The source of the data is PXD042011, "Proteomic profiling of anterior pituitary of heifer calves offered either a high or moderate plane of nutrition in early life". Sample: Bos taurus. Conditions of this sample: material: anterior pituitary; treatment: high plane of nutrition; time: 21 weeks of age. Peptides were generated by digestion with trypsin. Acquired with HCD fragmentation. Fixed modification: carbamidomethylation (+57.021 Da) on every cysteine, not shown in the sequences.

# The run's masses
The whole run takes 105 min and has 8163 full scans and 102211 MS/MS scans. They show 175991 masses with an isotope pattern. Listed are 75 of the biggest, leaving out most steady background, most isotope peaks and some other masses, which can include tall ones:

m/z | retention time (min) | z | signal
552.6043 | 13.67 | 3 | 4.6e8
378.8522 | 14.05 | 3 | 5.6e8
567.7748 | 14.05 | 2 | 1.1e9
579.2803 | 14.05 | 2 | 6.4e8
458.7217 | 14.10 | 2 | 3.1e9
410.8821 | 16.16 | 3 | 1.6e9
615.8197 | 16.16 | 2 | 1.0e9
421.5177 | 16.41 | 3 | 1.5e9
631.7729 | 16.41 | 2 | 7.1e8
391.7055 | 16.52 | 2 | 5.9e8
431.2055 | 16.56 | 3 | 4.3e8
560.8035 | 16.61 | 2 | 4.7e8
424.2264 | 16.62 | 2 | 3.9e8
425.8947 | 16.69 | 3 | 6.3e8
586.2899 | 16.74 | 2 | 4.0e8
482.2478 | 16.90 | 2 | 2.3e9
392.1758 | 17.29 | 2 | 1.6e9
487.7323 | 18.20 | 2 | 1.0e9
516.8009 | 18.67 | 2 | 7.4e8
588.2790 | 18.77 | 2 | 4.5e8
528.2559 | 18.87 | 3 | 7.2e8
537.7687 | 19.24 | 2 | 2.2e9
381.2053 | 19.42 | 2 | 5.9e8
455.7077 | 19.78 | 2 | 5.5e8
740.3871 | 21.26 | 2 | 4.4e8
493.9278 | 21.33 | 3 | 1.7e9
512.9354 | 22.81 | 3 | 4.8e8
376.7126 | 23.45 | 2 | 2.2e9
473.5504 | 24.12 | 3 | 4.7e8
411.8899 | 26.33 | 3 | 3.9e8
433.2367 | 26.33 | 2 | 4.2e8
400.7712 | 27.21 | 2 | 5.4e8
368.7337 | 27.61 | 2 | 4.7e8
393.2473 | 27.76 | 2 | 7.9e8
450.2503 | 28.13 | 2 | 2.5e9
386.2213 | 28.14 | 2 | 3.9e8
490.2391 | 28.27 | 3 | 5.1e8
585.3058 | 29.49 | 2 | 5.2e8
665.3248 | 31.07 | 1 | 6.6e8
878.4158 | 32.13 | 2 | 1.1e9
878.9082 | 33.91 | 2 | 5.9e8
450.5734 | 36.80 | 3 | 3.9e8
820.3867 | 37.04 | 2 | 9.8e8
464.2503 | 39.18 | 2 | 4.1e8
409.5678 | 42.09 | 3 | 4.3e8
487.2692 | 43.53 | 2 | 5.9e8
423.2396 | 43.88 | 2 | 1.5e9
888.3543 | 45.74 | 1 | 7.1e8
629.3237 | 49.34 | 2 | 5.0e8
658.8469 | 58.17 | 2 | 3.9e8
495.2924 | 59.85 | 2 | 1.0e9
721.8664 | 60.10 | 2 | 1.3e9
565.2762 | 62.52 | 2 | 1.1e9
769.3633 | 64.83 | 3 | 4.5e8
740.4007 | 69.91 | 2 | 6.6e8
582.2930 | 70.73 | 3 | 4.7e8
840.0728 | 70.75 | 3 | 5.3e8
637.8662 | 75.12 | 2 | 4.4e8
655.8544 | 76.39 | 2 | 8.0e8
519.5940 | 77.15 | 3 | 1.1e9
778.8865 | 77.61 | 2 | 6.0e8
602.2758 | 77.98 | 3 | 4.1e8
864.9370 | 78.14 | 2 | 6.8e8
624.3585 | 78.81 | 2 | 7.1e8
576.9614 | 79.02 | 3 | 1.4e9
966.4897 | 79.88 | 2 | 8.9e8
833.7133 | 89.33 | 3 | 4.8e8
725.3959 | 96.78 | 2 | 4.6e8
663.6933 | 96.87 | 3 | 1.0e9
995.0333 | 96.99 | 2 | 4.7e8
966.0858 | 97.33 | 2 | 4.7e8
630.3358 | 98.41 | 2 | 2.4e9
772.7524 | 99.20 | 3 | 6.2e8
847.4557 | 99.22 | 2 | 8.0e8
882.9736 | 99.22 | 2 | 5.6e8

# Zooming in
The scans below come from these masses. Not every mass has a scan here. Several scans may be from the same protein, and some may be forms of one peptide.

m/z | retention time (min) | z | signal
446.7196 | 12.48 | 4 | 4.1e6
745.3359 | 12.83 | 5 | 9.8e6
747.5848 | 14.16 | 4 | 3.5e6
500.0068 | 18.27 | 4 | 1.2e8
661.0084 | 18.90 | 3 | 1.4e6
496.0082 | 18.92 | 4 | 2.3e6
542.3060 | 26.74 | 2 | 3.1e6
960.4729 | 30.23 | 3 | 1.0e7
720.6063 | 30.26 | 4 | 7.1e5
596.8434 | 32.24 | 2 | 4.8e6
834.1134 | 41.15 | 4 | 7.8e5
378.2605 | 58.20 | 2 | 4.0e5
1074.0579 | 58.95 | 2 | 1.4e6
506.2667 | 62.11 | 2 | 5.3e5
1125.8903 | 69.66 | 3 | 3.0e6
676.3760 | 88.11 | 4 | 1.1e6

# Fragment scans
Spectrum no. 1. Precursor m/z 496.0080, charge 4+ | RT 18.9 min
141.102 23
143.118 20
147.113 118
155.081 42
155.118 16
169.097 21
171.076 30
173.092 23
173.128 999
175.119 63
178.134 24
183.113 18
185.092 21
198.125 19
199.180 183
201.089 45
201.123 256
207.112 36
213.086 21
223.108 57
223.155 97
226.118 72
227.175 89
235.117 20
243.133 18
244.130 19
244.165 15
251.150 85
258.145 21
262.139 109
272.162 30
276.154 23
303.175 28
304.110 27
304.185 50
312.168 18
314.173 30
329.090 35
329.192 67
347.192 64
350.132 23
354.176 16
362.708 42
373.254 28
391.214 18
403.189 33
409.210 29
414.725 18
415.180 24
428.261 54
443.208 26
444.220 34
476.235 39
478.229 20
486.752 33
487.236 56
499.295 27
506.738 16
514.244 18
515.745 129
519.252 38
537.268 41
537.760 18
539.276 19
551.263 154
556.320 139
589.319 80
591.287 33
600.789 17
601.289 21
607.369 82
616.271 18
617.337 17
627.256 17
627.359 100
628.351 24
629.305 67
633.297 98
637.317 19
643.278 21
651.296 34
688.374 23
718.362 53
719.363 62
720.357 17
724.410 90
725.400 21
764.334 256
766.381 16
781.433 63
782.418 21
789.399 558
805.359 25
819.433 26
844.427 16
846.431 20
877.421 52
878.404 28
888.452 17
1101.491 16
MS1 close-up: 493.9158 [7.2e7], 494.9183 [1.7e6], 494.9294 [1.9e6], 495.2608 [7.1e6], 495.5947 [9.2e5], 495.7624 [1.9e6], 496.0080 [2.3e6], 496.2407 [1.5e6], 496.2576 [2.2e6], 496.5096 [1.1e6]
Leading candidate: HGNRGEPGPAGAVGPAGAVGPR 0.99
Source protein: Collagen alpha-2(I) chain (COL1A2, P02465)
Matched peaks: 551.263 b12++ | 556.320 y6 | 515.745 b11++ | 627.359 y7 | 724.410 y8 | 226.118 internal-GPA | 629.305 b14++ | 329.192 y3 | 781.433 y9 | 175.119 y1 | 487.236 b10++ | 428.261 y4 | 362.708 y8++ | 651.296 b6 | 403.189 b8++ | 499.295 y5 | 805.359 b8 | 601.289 b13++ 13C | 846.431 b20-H2O++ | 478.229 b10-H2O++ | 312.168 y3-NH3 | 391.214 y9++ | 600.789 b13++ | 617.337 y15++ | 506.738 b11-H2O++

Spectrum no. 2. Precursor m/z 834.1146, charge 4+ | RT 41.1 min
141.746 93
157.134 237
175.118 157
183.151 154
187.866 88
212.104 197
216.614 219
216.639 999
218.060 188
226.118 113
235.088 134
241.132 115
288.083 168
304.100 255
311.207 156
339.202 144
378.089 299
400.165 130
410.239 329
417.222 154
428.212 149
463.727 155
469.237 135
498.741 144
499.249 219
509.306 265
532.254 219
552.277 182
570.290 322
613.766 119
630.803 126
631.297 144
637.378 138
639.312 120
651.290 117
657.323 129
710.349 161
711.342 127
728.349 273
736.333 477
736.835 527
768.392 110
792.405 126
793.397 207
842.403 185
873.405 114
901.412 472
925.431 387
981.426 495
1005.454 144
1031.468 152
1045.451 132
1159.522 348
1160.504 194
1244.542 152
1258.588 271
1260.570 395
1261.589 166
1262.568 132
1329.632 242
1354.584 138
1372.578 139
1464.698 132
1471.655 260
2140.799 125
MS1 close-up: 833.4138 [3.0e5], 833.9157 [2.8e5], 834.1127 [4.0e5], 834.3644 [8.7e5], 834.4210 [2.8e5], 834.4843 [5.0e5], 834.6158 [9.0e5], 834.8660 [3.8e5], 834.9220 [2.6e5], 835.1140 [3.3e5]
Leading candidate: TPGTAAASAGGTADDGACGCLPNPGTFEECHRK 0.90
Source protein: Mitochondrial import receptor subunit TOM40 homolog (TOMM40, Q1LZB5)
Matched peaks: 736.835 y12++ 13C | 981.426 y16++ | 736.333 y12++ | 901.412 y15++ | 1260.570 y10 | 925.431 b12-H2O | 570.290 b7 | 378.089 internal-CGC | 728.349 b9 | 1471.655 y12 | 499.249 b6 | 1160.504 y20++ | 842.403 b11 | 552.277 b7-H2O | 288.083 internal-DDG | 710.349 b9-H2O | 1244.542 b15 | 428.212 b5 | 1005.454 y7 | 1372.578 b17 | 1354.584 b17-H2O | 469.237 internal-PGTAAA | 1045.451 y18++ | 657.323 b8 | 711.342 y5-H2O | 630.803 y10++ | 639.312 b8-H2O

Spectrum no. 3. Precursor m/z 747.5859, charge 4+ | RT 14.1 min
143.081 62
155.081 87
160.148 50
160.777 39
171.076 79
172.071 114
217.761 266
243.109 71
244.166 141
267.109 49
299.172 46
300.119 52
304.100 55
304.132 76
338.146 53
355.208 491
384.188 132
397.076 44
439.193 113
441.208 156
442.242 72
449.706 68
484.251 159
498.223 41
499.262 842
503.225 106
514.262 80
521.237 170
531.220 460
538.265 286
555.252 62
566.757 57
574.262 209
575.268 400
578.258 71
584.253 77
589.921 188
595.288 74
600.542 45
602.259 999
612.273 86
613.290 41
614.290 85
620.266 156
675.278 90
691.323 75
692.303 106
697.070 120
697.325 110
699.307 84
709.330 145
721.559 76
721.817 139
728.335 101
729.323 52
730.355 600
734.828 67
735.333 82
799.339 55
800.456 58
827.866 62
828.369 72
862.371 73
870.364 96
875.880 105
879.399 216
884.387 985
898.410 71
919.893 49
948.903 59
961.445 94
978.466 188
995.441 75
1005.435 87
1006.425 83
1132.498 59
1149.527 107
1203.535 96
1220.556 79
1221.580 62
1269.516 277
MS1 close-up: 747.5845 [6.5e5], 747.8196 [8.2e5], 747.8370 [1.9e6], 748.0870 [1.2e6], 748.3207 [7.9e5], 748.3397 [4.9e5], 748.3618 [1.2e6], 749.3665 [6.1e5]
Leading candidate: GPP[Oxidation]GNVGNP[Oxidation]GVNGAP[Oxidation]GEAGRDGNP[Oxidation]GNDGPP[Oxidation]GR 0.65
Source protein: Collagen alpha-2(I) chain (COL1A2, P02465), if the peptide is right
Matched peaks: 884.387 y18++ | 499.262 y5 | 538.265 b6 | 879.399 b10 | 589.921 y18+++ | 978.466 b11 | 521.237 b6-NH3 | 441.208 internal-P[Oxidation]GNVG | 709.330 b8 | 384.188 internal-P[Oxidation]GNV | 172.071 internal-GN | 439.193 b5 | 1149.527 b13 | 692.303 b8-NH3 | 875.880 y18-NH3++ | 728.335 y7 | 1203.535 b14-NH3 | 961.445 b11-NH3 | 155.081 b2 | 1005.435 y21++ | 614.290 y6 | 699.307 y14++ | 735.333 y15++ 13C | 171.076 internal-P[Oxidation]G | 1220.556 b14 | 691.323 b8-H2O | 595.288 b7 | 862.371 b10-NH3 | 442.242 y4 | 828.369 y17++ 13C | 243.109 internal-NGA | 898.410 y9 | 578.258 b7-NH3 | 449.706 y9++ | 734.828 y15++ | 143.081 internal-P[Oxidation]G-CO | 827.866 y17++ | 555.252 internal-P[Oxidation]GNVGN | 1132.498 b13-NH3 | 799.339 y16++ | 300.119 internal-P[Oxidation]GE | 919.893 y19++

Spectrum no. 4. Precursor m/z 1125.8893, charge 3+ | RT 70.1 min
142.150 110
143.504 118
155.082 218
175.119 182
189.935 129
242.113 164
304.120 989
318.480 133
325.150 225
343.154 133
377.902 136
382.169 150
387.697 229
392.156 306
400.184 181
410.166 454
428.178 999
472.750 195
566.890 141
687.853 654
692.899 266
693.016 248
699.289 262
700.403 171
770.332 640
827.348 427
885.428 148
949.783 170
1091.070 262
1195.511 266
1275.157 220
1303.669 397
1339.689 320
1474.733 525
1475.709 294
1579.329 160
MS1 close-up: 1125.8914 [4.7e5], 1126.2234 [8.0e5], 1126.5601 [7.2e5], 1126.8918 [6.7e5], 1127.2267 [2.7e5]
Leading candidate: GPSGEP[Oxidation]GTAGPP[Oxidation]GTP[Oxidation]GPQGLLGAP[Oxidation]GFLGLP[Oxidation]GSRGER 0.35
Source protein: Collagen alpha-2(I) chain (COL1A2, P02465), if the peptide is right
Matched peaks: 428.178 b5 | 687.853 y13++ | 770.332 b9 | 1474.733 y31++ | 410.166 b5-H2O | 827.348 b10 | 1303.669 y27++ | 1195.511 b14 | 699.289 b8 | 1091.070 y22++ | 387.697 y7++ | 325.150 internal-GPP[Oxidation]G | 1275.157 y26++ | 155.082 b2 | 472.750 y9++ | 175.119 y1 | 400.184 a5 | 242.113 b3

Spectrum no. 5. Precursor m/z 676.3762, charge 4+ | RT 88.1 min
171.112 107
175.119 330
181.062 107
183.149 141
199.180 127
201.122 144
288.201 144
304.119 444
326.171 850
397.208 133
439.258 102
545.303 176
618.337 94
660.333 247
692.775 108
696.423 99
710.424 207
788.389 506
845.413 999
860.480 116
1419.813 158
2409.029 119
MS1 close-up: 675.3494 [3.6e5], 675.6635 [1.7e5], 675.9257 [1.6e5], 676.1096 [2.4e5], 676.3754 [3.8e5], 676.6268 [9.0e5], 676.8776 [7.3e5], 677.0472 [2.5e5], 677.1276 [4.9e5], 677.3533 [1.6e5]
Leading candidate: TNKPSRLPILDIAPLDIGGADQEIR 0.90
Source protein: Collagen alpha-2(I) chain (COL1A2, P02465)
Matched peaks: 845.413 y8 | 326.171 internal-PLD | 788.389 y7 | 175.119 y1 | 660.333 y5 | 710.424 b13++ | 545.303 y4 | 1419.813 b13 | 288.201 y2 | 397.208 internal-DIAP | 171.112 internal-IG | 439.258 internal-PILD

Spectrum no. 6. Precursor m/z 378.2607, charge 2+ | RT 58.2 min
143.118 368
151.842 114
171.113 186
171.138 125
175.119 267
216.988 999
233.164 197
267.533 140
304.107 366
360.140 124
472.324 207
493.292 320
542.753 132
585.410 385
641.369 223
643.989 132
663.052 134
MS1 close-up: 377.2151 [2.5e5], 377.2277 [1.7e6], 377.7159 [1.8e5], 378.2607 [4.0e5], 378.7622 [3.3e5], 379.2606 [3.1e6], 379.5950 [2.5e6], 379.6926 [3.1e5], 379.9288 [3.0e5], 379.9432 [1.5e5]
Leading candidate: AVLALLR 0.95
Source protein: C-type lectin domain family 14 member A (CLEC14A, Q148M5)
Matched peaks: 585.410 y5 | 143.118 a2 | 175.119 y1 | 472.324 y4 | 171.113 b2

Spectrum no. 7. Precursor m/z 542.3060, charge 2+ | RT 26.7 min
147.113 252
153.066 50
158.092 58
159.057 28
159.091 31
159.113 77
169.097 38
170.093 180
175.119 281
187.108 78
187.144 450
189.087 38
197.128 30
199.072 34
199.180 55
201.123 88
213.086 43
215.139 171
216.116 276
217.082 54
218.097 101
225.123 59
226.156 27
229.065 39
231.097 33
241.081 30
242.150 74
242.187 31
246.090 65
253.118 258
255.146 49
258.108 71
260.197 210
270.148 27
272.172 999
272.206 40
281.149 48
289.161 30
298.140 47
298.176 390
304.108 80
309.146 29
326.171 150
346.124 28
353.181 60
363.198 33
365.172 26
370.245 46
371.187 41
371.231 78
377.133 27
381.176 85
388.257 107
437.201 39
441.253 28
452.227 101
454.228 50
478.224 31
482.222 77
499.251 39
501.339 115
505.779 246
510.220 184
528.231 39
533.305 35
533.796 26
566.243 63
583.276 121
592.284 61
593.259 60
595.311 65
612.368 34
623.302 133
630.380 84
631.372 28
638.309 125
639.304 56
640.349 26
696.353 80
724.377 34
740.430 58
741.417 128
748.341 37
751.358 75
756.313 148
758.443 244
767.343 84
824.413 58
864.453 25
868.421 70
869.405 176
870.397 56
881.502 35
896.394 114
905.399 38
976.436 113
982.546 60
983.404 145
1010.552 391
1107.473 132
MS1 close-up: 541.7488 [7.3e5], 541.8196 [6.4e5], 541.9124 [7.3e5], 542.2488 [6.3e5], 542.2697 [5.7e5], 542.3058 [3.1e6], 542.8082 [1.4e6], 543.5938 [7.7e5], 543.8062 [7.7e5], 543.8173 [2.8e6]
Leading candidate: SAPPTELQLK 0.85
Source protein: WD repeat and FYVE domain-containing protein 3 (WDFY3, E1BPS3)
Matched peaks: 147.113 y1 | 260.197 y2 | 583.276 b6 | 501.339 y4 | 388.257 y3 | 630.380 y5 | 696.353 b7 | 371.231 y3-NH3 | 353.181 b4 | 824.413 b8 | 454.228 b5 | 370.245 y3-H2O | 533.305 precursor-H2O++ | 612.368 y5-H2O | 242.187 y2-H2O | 533.796 precursor-NH3++

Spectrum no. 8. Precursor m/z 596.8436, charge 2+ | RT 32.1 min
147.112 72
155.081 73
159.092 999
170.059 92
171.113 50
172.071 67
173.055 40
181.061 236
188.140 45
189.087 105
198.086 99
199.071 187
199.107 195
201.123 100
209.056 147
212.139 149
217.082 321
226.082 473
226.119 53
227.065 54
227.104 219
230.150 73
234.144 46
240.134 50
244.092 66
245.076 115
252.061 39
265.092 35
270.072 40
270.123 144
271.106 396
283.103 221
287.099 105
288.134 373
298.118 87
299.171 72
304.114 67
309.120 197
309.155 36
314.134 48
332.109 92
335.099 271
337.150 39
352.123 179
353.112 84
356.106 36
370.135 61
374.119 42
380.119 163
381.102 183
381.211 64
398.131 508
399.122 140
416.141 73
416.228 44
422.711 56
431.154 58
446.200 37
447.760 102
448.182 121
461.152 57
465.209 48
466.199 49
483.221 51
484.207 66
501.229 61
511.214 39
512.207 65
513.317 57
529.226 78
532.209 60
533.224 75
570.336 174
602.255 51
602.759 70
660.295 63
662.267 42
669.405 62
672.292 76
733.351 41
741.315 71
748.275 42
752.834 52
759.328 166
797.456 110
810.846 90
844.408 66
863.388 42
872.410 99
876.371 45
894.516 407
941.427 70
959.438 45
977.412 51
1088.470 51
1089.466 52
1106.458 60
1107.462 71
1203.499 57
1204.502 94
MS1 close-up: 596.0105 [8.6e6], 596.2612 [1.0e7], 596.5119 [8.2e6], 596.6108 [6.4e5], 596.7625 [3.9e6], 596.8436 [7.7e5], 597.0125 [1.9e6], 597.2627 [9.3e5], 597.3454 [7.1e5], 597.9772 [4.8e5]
Leading candidate: IGQPGAVGPAGIR 0.90
Source protein: Collagen alpha-2(I) chain (COL1A2, P02465)
Matched peaks: 894.516 y10 | 570.336 y6 | 797.456 y9 | 447.760 y10++ | 299.171 b3 | 669.405 y7 | 513.317 y5 | 171.113 b2

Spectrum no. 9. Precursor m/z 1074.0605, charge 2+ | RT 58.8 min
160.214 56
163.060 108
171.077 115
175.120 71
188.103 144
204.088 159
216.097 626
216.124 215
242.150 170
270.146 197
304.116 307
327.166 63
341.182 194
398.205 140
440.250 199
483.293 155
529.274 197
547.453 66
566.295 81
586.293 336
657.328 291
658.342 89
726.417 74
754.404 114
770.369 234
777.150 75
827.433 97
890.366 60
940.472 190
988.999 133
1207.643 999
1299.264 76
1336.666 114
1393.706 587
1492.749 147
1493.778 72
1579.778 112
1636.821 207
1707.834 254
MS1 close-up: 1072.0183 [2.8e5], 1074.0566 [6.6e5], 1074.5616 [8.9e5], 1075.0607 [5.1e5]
Leading candidate: GLP[Oxidation]GVAGSVGEP[Oxidation]GPLGIAGP[Oxidation]P[Oxidation]GAR 0.70
Source protein: Collagen alpha-2(I) chain (COL1A2, P02465), if the peptide is right
Matched peaks: 1207.643 y13 | 216.097 internal-AGS | 1393.706 y15 | 586.293 y6 | 657.328 y7 | 1707.834 y19 | 1636.821 y18 | 440.250 b5 | 270.146 internal-P[Oxidation]GV | 529.274 y5 | 341.182 b4 | 940.472 b11 | 242.150 internal-GIA | 1492.749 y16 | 398.205 internal-P[Oxidation]GVAG | 988.999 y22++ | 171.077 internal-P[Oxidation]G | 1336.666 y14 | 754.404 b9 | 1579.778 y17 | 827.433 y9 | 175.120 y1

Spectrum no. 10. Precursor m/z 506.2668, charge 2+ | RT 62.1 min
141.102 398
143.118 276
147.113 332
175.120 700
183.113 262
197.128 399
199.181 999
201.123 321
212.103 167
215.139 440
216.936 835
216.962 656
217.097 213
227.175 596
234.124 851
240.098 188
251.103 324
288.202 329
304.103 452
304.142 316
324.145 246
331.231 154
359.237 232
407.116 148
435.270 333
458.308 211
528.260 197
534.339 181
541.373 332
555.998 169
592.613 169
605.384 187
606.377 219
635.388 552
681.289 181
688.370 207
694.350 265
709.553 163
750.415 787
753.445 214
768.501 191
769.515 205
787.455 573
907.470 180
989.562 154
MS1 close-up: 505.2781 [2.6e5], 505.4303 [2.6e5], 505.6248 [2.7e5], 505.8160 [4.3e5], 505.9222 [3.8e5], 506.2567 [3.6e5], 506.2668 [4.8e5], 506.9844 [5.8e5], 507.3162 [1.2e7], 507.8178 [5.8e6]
Leading candidate: NFDTVFLR 0.99
Source protein: AFG1-like ATPase (AFG1L, A0AAA9SFB8)
Matched peaks: 234.124 a2 | 750.415 y6 | 175.120 y1 | 635.388 y5 | 435.270 y3 | 288.202 y2 | 534.339 y4

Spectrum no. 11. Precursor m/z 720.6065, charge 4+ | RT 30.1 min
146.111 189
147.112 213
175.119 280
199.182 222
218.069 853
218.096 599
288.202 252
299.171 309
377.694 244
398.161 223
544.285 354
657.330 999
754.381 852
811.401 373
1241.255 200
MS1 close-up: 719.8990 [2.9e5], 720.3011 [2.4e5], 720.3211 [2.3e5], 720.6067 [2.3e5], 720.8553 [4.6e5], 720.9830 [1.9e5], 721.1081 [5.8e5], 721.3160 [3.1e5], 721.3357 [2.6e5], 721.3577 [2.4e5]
Leading candidate: unknown

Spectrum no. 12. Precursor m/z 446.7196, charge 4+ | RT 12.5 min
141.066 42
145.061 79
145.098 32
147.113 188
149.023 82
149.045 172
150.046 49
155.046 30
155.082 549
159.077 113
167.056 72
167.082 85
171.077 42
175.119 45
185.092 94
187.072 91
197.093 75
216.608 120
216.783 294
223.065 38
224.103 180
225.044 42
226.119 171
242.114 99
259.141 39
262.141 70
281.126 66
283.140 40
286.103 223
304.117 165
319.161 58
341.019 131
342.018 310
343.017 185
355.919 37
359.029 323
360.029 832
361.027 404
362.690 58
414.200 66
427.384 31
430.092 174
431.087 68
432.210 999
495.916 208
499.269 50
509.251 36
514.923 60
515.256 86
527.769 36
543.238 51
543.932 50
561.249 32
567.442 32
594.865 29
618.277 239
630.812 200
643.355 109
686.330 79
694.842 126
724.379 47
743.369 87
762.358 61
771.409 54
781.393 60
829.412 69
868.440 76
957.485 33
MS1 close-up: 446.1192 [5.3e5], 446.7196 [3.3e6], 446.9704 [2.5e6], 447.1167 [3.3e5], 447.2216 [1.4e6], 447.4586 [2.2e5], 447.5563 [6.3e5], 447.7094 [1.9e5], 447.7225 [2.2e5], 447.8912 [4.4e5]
Leading candidate: no reliable match

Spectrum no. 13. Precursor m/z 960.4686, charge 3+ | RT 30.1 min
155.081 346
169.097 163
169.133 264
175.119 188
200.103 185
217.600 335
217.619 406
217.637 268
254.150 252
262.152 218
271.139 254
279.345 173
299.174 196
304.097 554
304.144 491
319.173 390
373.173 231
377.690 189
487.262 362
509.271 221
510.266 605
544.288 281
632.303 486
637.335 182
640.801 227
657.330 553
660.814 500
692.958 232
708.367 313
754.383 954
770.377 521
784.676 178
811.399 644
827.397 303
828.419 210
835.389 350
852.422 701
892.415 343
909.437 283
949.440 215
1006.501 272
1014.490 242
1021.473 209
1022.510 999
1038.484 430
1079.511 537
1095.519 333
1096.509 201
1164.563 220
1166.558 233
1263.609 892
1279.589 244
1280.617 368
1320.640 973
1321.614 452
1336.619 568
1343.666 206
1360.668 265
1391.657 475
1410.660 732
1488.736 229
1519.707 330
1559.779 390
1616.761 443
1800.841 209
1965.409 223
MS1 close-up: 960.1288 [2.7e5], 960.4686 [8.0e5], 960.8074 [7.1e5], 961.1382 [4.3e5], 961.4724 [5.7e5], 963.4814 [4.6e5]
Leading candidate: GPKGENGP[Oxidation]VGPTGPVGAAGPSGPNGPP[Oxidation]GPAGSR 0.45 or GP[Oxidation]KGENGPVGPTGPVGAAGPSGPNGPP[Oxidation]GPAGSR 0.20
Too few site-determining ions to place the modification firmly.
Source protein: Collagen alpha-2(I) chain (COL1A2, P02465), if the peptide is right
Matched peaks (top candidate): 1022.510 y11 | 1320.640 y15 | 754.383 y8 | 1263.609 y14 | 852.422 b9 | 811.399 y9 | 657.330 y7 | 1079.511 y12 | 660.814 y15++ | 632.303 y14++ | 1391.657 y16 | 1559.779 b18 | 319.173 y3 | 487.262 y5 | 835.389 b9-NH3 | 155.081 b2 | 892.415 b10-NH3 | 1519.707 y18 | 909.437 b10 | 544.288 y6 | 1006.501 b11 | 1360.668 b15 | 254.150 internal-VGP | 1014.490 y24++ | 1166.558 y13 | 1488.736 b17 | 509.271 internal-PTGPVG | 1164.563 b13 | 262.152 y2 | 1343.666 b15-NH3 | 377.690 y8++ | 175.119 y1 | 200.103 internal-GAA | 169.097 internal-PA

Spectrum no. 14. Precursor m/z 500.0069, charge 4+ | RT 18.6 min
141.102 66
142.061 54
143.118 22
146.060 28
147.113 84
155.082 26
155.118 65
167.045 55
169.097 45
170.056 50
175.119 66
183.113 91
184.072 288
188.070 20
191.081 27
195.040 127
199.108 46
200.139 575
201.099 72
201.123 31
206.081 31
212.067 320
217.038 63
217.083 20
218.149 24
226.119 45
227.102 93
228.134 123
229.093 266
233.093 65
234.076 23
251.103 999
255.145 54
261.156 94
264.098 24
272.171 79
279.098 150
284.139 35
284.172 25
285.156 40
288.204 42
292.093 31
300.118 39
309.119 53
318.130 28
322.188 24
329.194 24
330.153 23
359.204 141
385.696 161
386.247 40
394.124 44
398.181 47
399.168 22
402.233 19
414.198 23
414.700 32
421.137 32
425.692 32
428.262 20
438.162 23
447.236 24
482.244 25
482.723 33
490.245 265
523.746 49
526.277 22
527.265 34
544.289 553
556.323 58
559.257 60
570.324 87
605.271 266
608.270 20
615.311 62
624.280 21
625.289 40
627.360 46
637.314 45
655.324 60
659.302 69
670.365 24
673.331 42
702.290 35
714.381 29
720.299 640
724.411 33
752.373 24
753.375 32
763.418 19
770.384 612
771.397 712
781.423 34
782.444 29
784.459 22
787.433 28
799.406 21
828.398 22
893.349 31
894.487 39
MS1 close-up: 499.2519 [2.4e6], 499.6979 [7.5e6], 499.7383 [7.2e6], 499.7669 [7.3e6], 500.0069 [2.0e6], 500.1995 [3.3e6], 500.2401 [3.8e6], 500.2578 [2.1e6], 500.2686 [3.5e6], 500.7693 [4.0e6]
Leading candidate: HGNRGEP[Oxidation]GPAGAVGPAGAVGPR 0.35
Source protein: Collagen alpha-2(I) chain (COL1A2, P02465), if the peptide is right
Matched peaks: 272.171 y2 | 175.119 y1 | 559.257 b12++ | 556.323 y6 | 255.145 y2-NH3 | 523.746 b11++ | 627.360 y7 | 637.314 b14++ | 781.423 y9 | 724.411 y8 | 329.194 y3 | 428.262 y4

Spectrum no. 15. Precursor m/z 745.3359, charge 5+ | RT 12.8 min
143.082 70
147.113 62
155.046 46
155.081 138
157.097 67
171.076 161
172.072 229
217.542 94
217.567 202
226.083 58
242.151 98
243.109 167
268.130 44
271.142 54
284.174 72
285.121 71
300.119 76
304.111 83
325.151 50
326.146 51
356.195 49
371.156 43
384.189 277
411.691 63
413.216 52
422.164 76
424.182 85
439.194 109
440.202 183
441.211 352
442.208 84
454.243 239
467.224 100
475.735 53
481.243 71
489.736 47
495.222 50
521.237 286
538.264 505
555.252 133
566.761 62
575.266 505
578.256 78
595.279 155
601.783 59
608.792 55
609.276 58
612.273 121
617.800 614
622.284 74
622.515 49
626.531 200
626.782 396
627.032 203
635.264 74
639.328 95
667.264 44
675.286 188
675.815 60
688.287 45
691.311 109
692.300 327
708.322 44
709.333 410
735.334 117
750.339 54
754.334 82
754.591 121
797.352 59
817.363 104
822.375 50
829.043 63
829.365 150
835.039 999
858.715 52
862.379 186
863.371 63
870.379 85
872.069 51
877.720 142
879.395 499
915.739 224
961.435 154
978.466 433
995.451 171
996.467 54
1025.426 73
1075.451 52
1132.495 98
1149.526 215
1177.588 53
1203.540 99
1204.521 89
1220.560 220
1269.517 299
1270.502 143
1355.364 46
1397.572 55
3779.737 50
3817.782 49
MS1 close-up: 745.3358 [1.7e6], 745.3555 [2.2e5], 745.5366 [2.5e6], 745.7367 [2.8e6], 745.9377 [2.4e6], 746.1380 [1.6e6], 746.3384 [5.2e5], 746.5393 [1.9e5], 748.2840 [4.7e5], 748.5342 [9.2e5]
Leading candidate: GPP[Oxidation]GNVGNP[Oxidation]GVNGAP[Oxidation]GEAGRDGNP[Oxidation]GNDGPP[Oxidation]GRDGQP[Oxidation]GHK 0.65
Source protein: Collagen alpha-2(I) chain (COL1A2, P02465), if the peptide is right
Matched peaks: 835.039 y25+++ | 617.800 y12++ | 538.264 b6 | 879.395 b10 | 978.466 b11 | 709.333 b8 | 441.211 internal-P[Oxidation]GNVG | 692.300 b8-NH3 | 521.237 b6-NH3 | 384.189 internal-P[Oxidation]GNV | 454.243 y4 | 172.072 internal-GN | 915.739 y28+++ | 1220.560 b14 | 1149.526 b13 | 862.379 b10-NH3 | 243.109 internal-NGA | 171.076 internal-P[Oxidation]G | 595.279 b7 | 961.435 b11-NH3 | 877.720 y27+++ | 155.081 b2 | 555.252 internal-P[Oxidation]GNVGN | 735.334 y22+++ | 691.311 b8-H2O | 439.194 b5 | 817.363 y16++ | 1203.540 b14-NH3 | 1132.495 b13-NH3 | 639.328 y6 | 442.208 internal-P[Oxidation]GRD | 578.256 b7-NH3 | 300.119 internal-P[Oxidation]GE | 422.164 b5-NH3 | 284.174 y2 | 285.121 internal-P[Oxidation]GN | 481.243 internal-PP[Oxidation]GNV | 143.082 internal-P[Oxidation]G-CO | 157.097 internal-VG | 147.113 y1 | 797.352 y24+++ | 608.792 y12-H2O++ | 271.142 internal-GNV | 1177.588 y11 | 858.715 y26+++ | 822.375 b9 | 325.151 b4 | 268.130 b3 | 371.156 internal-AP[Oxidation]GE

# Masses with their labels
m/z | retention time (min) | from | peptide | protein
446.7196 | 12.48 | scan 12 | unlabelled | -
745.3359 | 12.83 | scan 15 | GPP[Oxidation]GNVGNP[Oxidation]GVNGAP[Oxidation]GEAGRDGNP[Oxidation]GNDGPP[Oxidation]GRDGQP[Oxidation]GHK (uncertain) | COL1A2, if the peptide is right
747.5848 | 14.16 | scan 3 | GPP[Oxidation]GNVGNP[Oxidation]GVNGAP[Oxidation]GEAGRDGNP[Oxidation]GNDGPP[Oxidation]GR (uncertain) | COL1A2, if the peptide is right
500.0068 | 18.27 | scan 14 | HGNRGEP[Oxidation]GPAGAVGPAGAVGPR (only a guess) | COL1A2, if the peptide is right
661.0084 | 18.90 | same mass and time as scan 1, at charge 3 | HGNRGEPGPAGAVGPAGAVGPR | COL1A2
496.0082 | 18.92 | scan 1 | HGNRGEPGPAGAVGPAGAVGPR | COL1A2
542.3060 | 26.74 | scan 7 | SAPPTELQLK | WDFY3
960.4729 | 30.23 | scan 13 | GPKGENGP[Oxidation]VGPTGPVGAAGPSGPNGPP[Oxidation]GPAGSR (only a guess) | COL1A2, if the peptide is right
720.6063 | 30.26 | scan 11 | unlabelled | -
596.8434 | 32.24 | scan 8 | IGQPGAVGPAGIR | COL1A2
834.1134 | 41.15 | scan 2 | TPGTAAASAGGTADDGACGCLPNPGTFEECHRK | TOMM40
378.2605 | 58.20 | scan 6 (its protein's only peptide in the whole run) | AVLALLR | CLEC14A (rests on one peptide)
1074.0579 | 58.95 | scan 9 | GLP[Oxidation]GVAGSVGEP[Oxidation]GPLGIAGP[Oxidation]P[Oxidation]GAR (uncertain) | COL1A2, if the peptide is right
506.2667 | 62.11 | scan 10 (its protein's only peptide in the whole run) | NFDTVFLR | AFG1L (rests on one peptide)
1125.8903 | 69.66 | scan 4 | GPSGEP[Oxidation]GTAGPP[Oxidation]GTP[Oxidation]GPQGLLGAP[Oxidation]GFLGLP[Oxidation]GSRGER (only a guess) | COL1A2, if the peptide is right
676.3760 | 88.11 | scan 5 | TNKPSRLPILDIAPLDIGGADQEIR | COL1A2

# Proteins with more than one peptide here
- Scans 1, 5 and 8: 3 peptides of Collagen alpha-2(I) chain (COL1A2, P02465). These scans cover residues 973-994, 1066-1078 and 1331-1355 of its 1364 residues. Scans 3, 4, 9, 13, 14 and 15 may belong here too.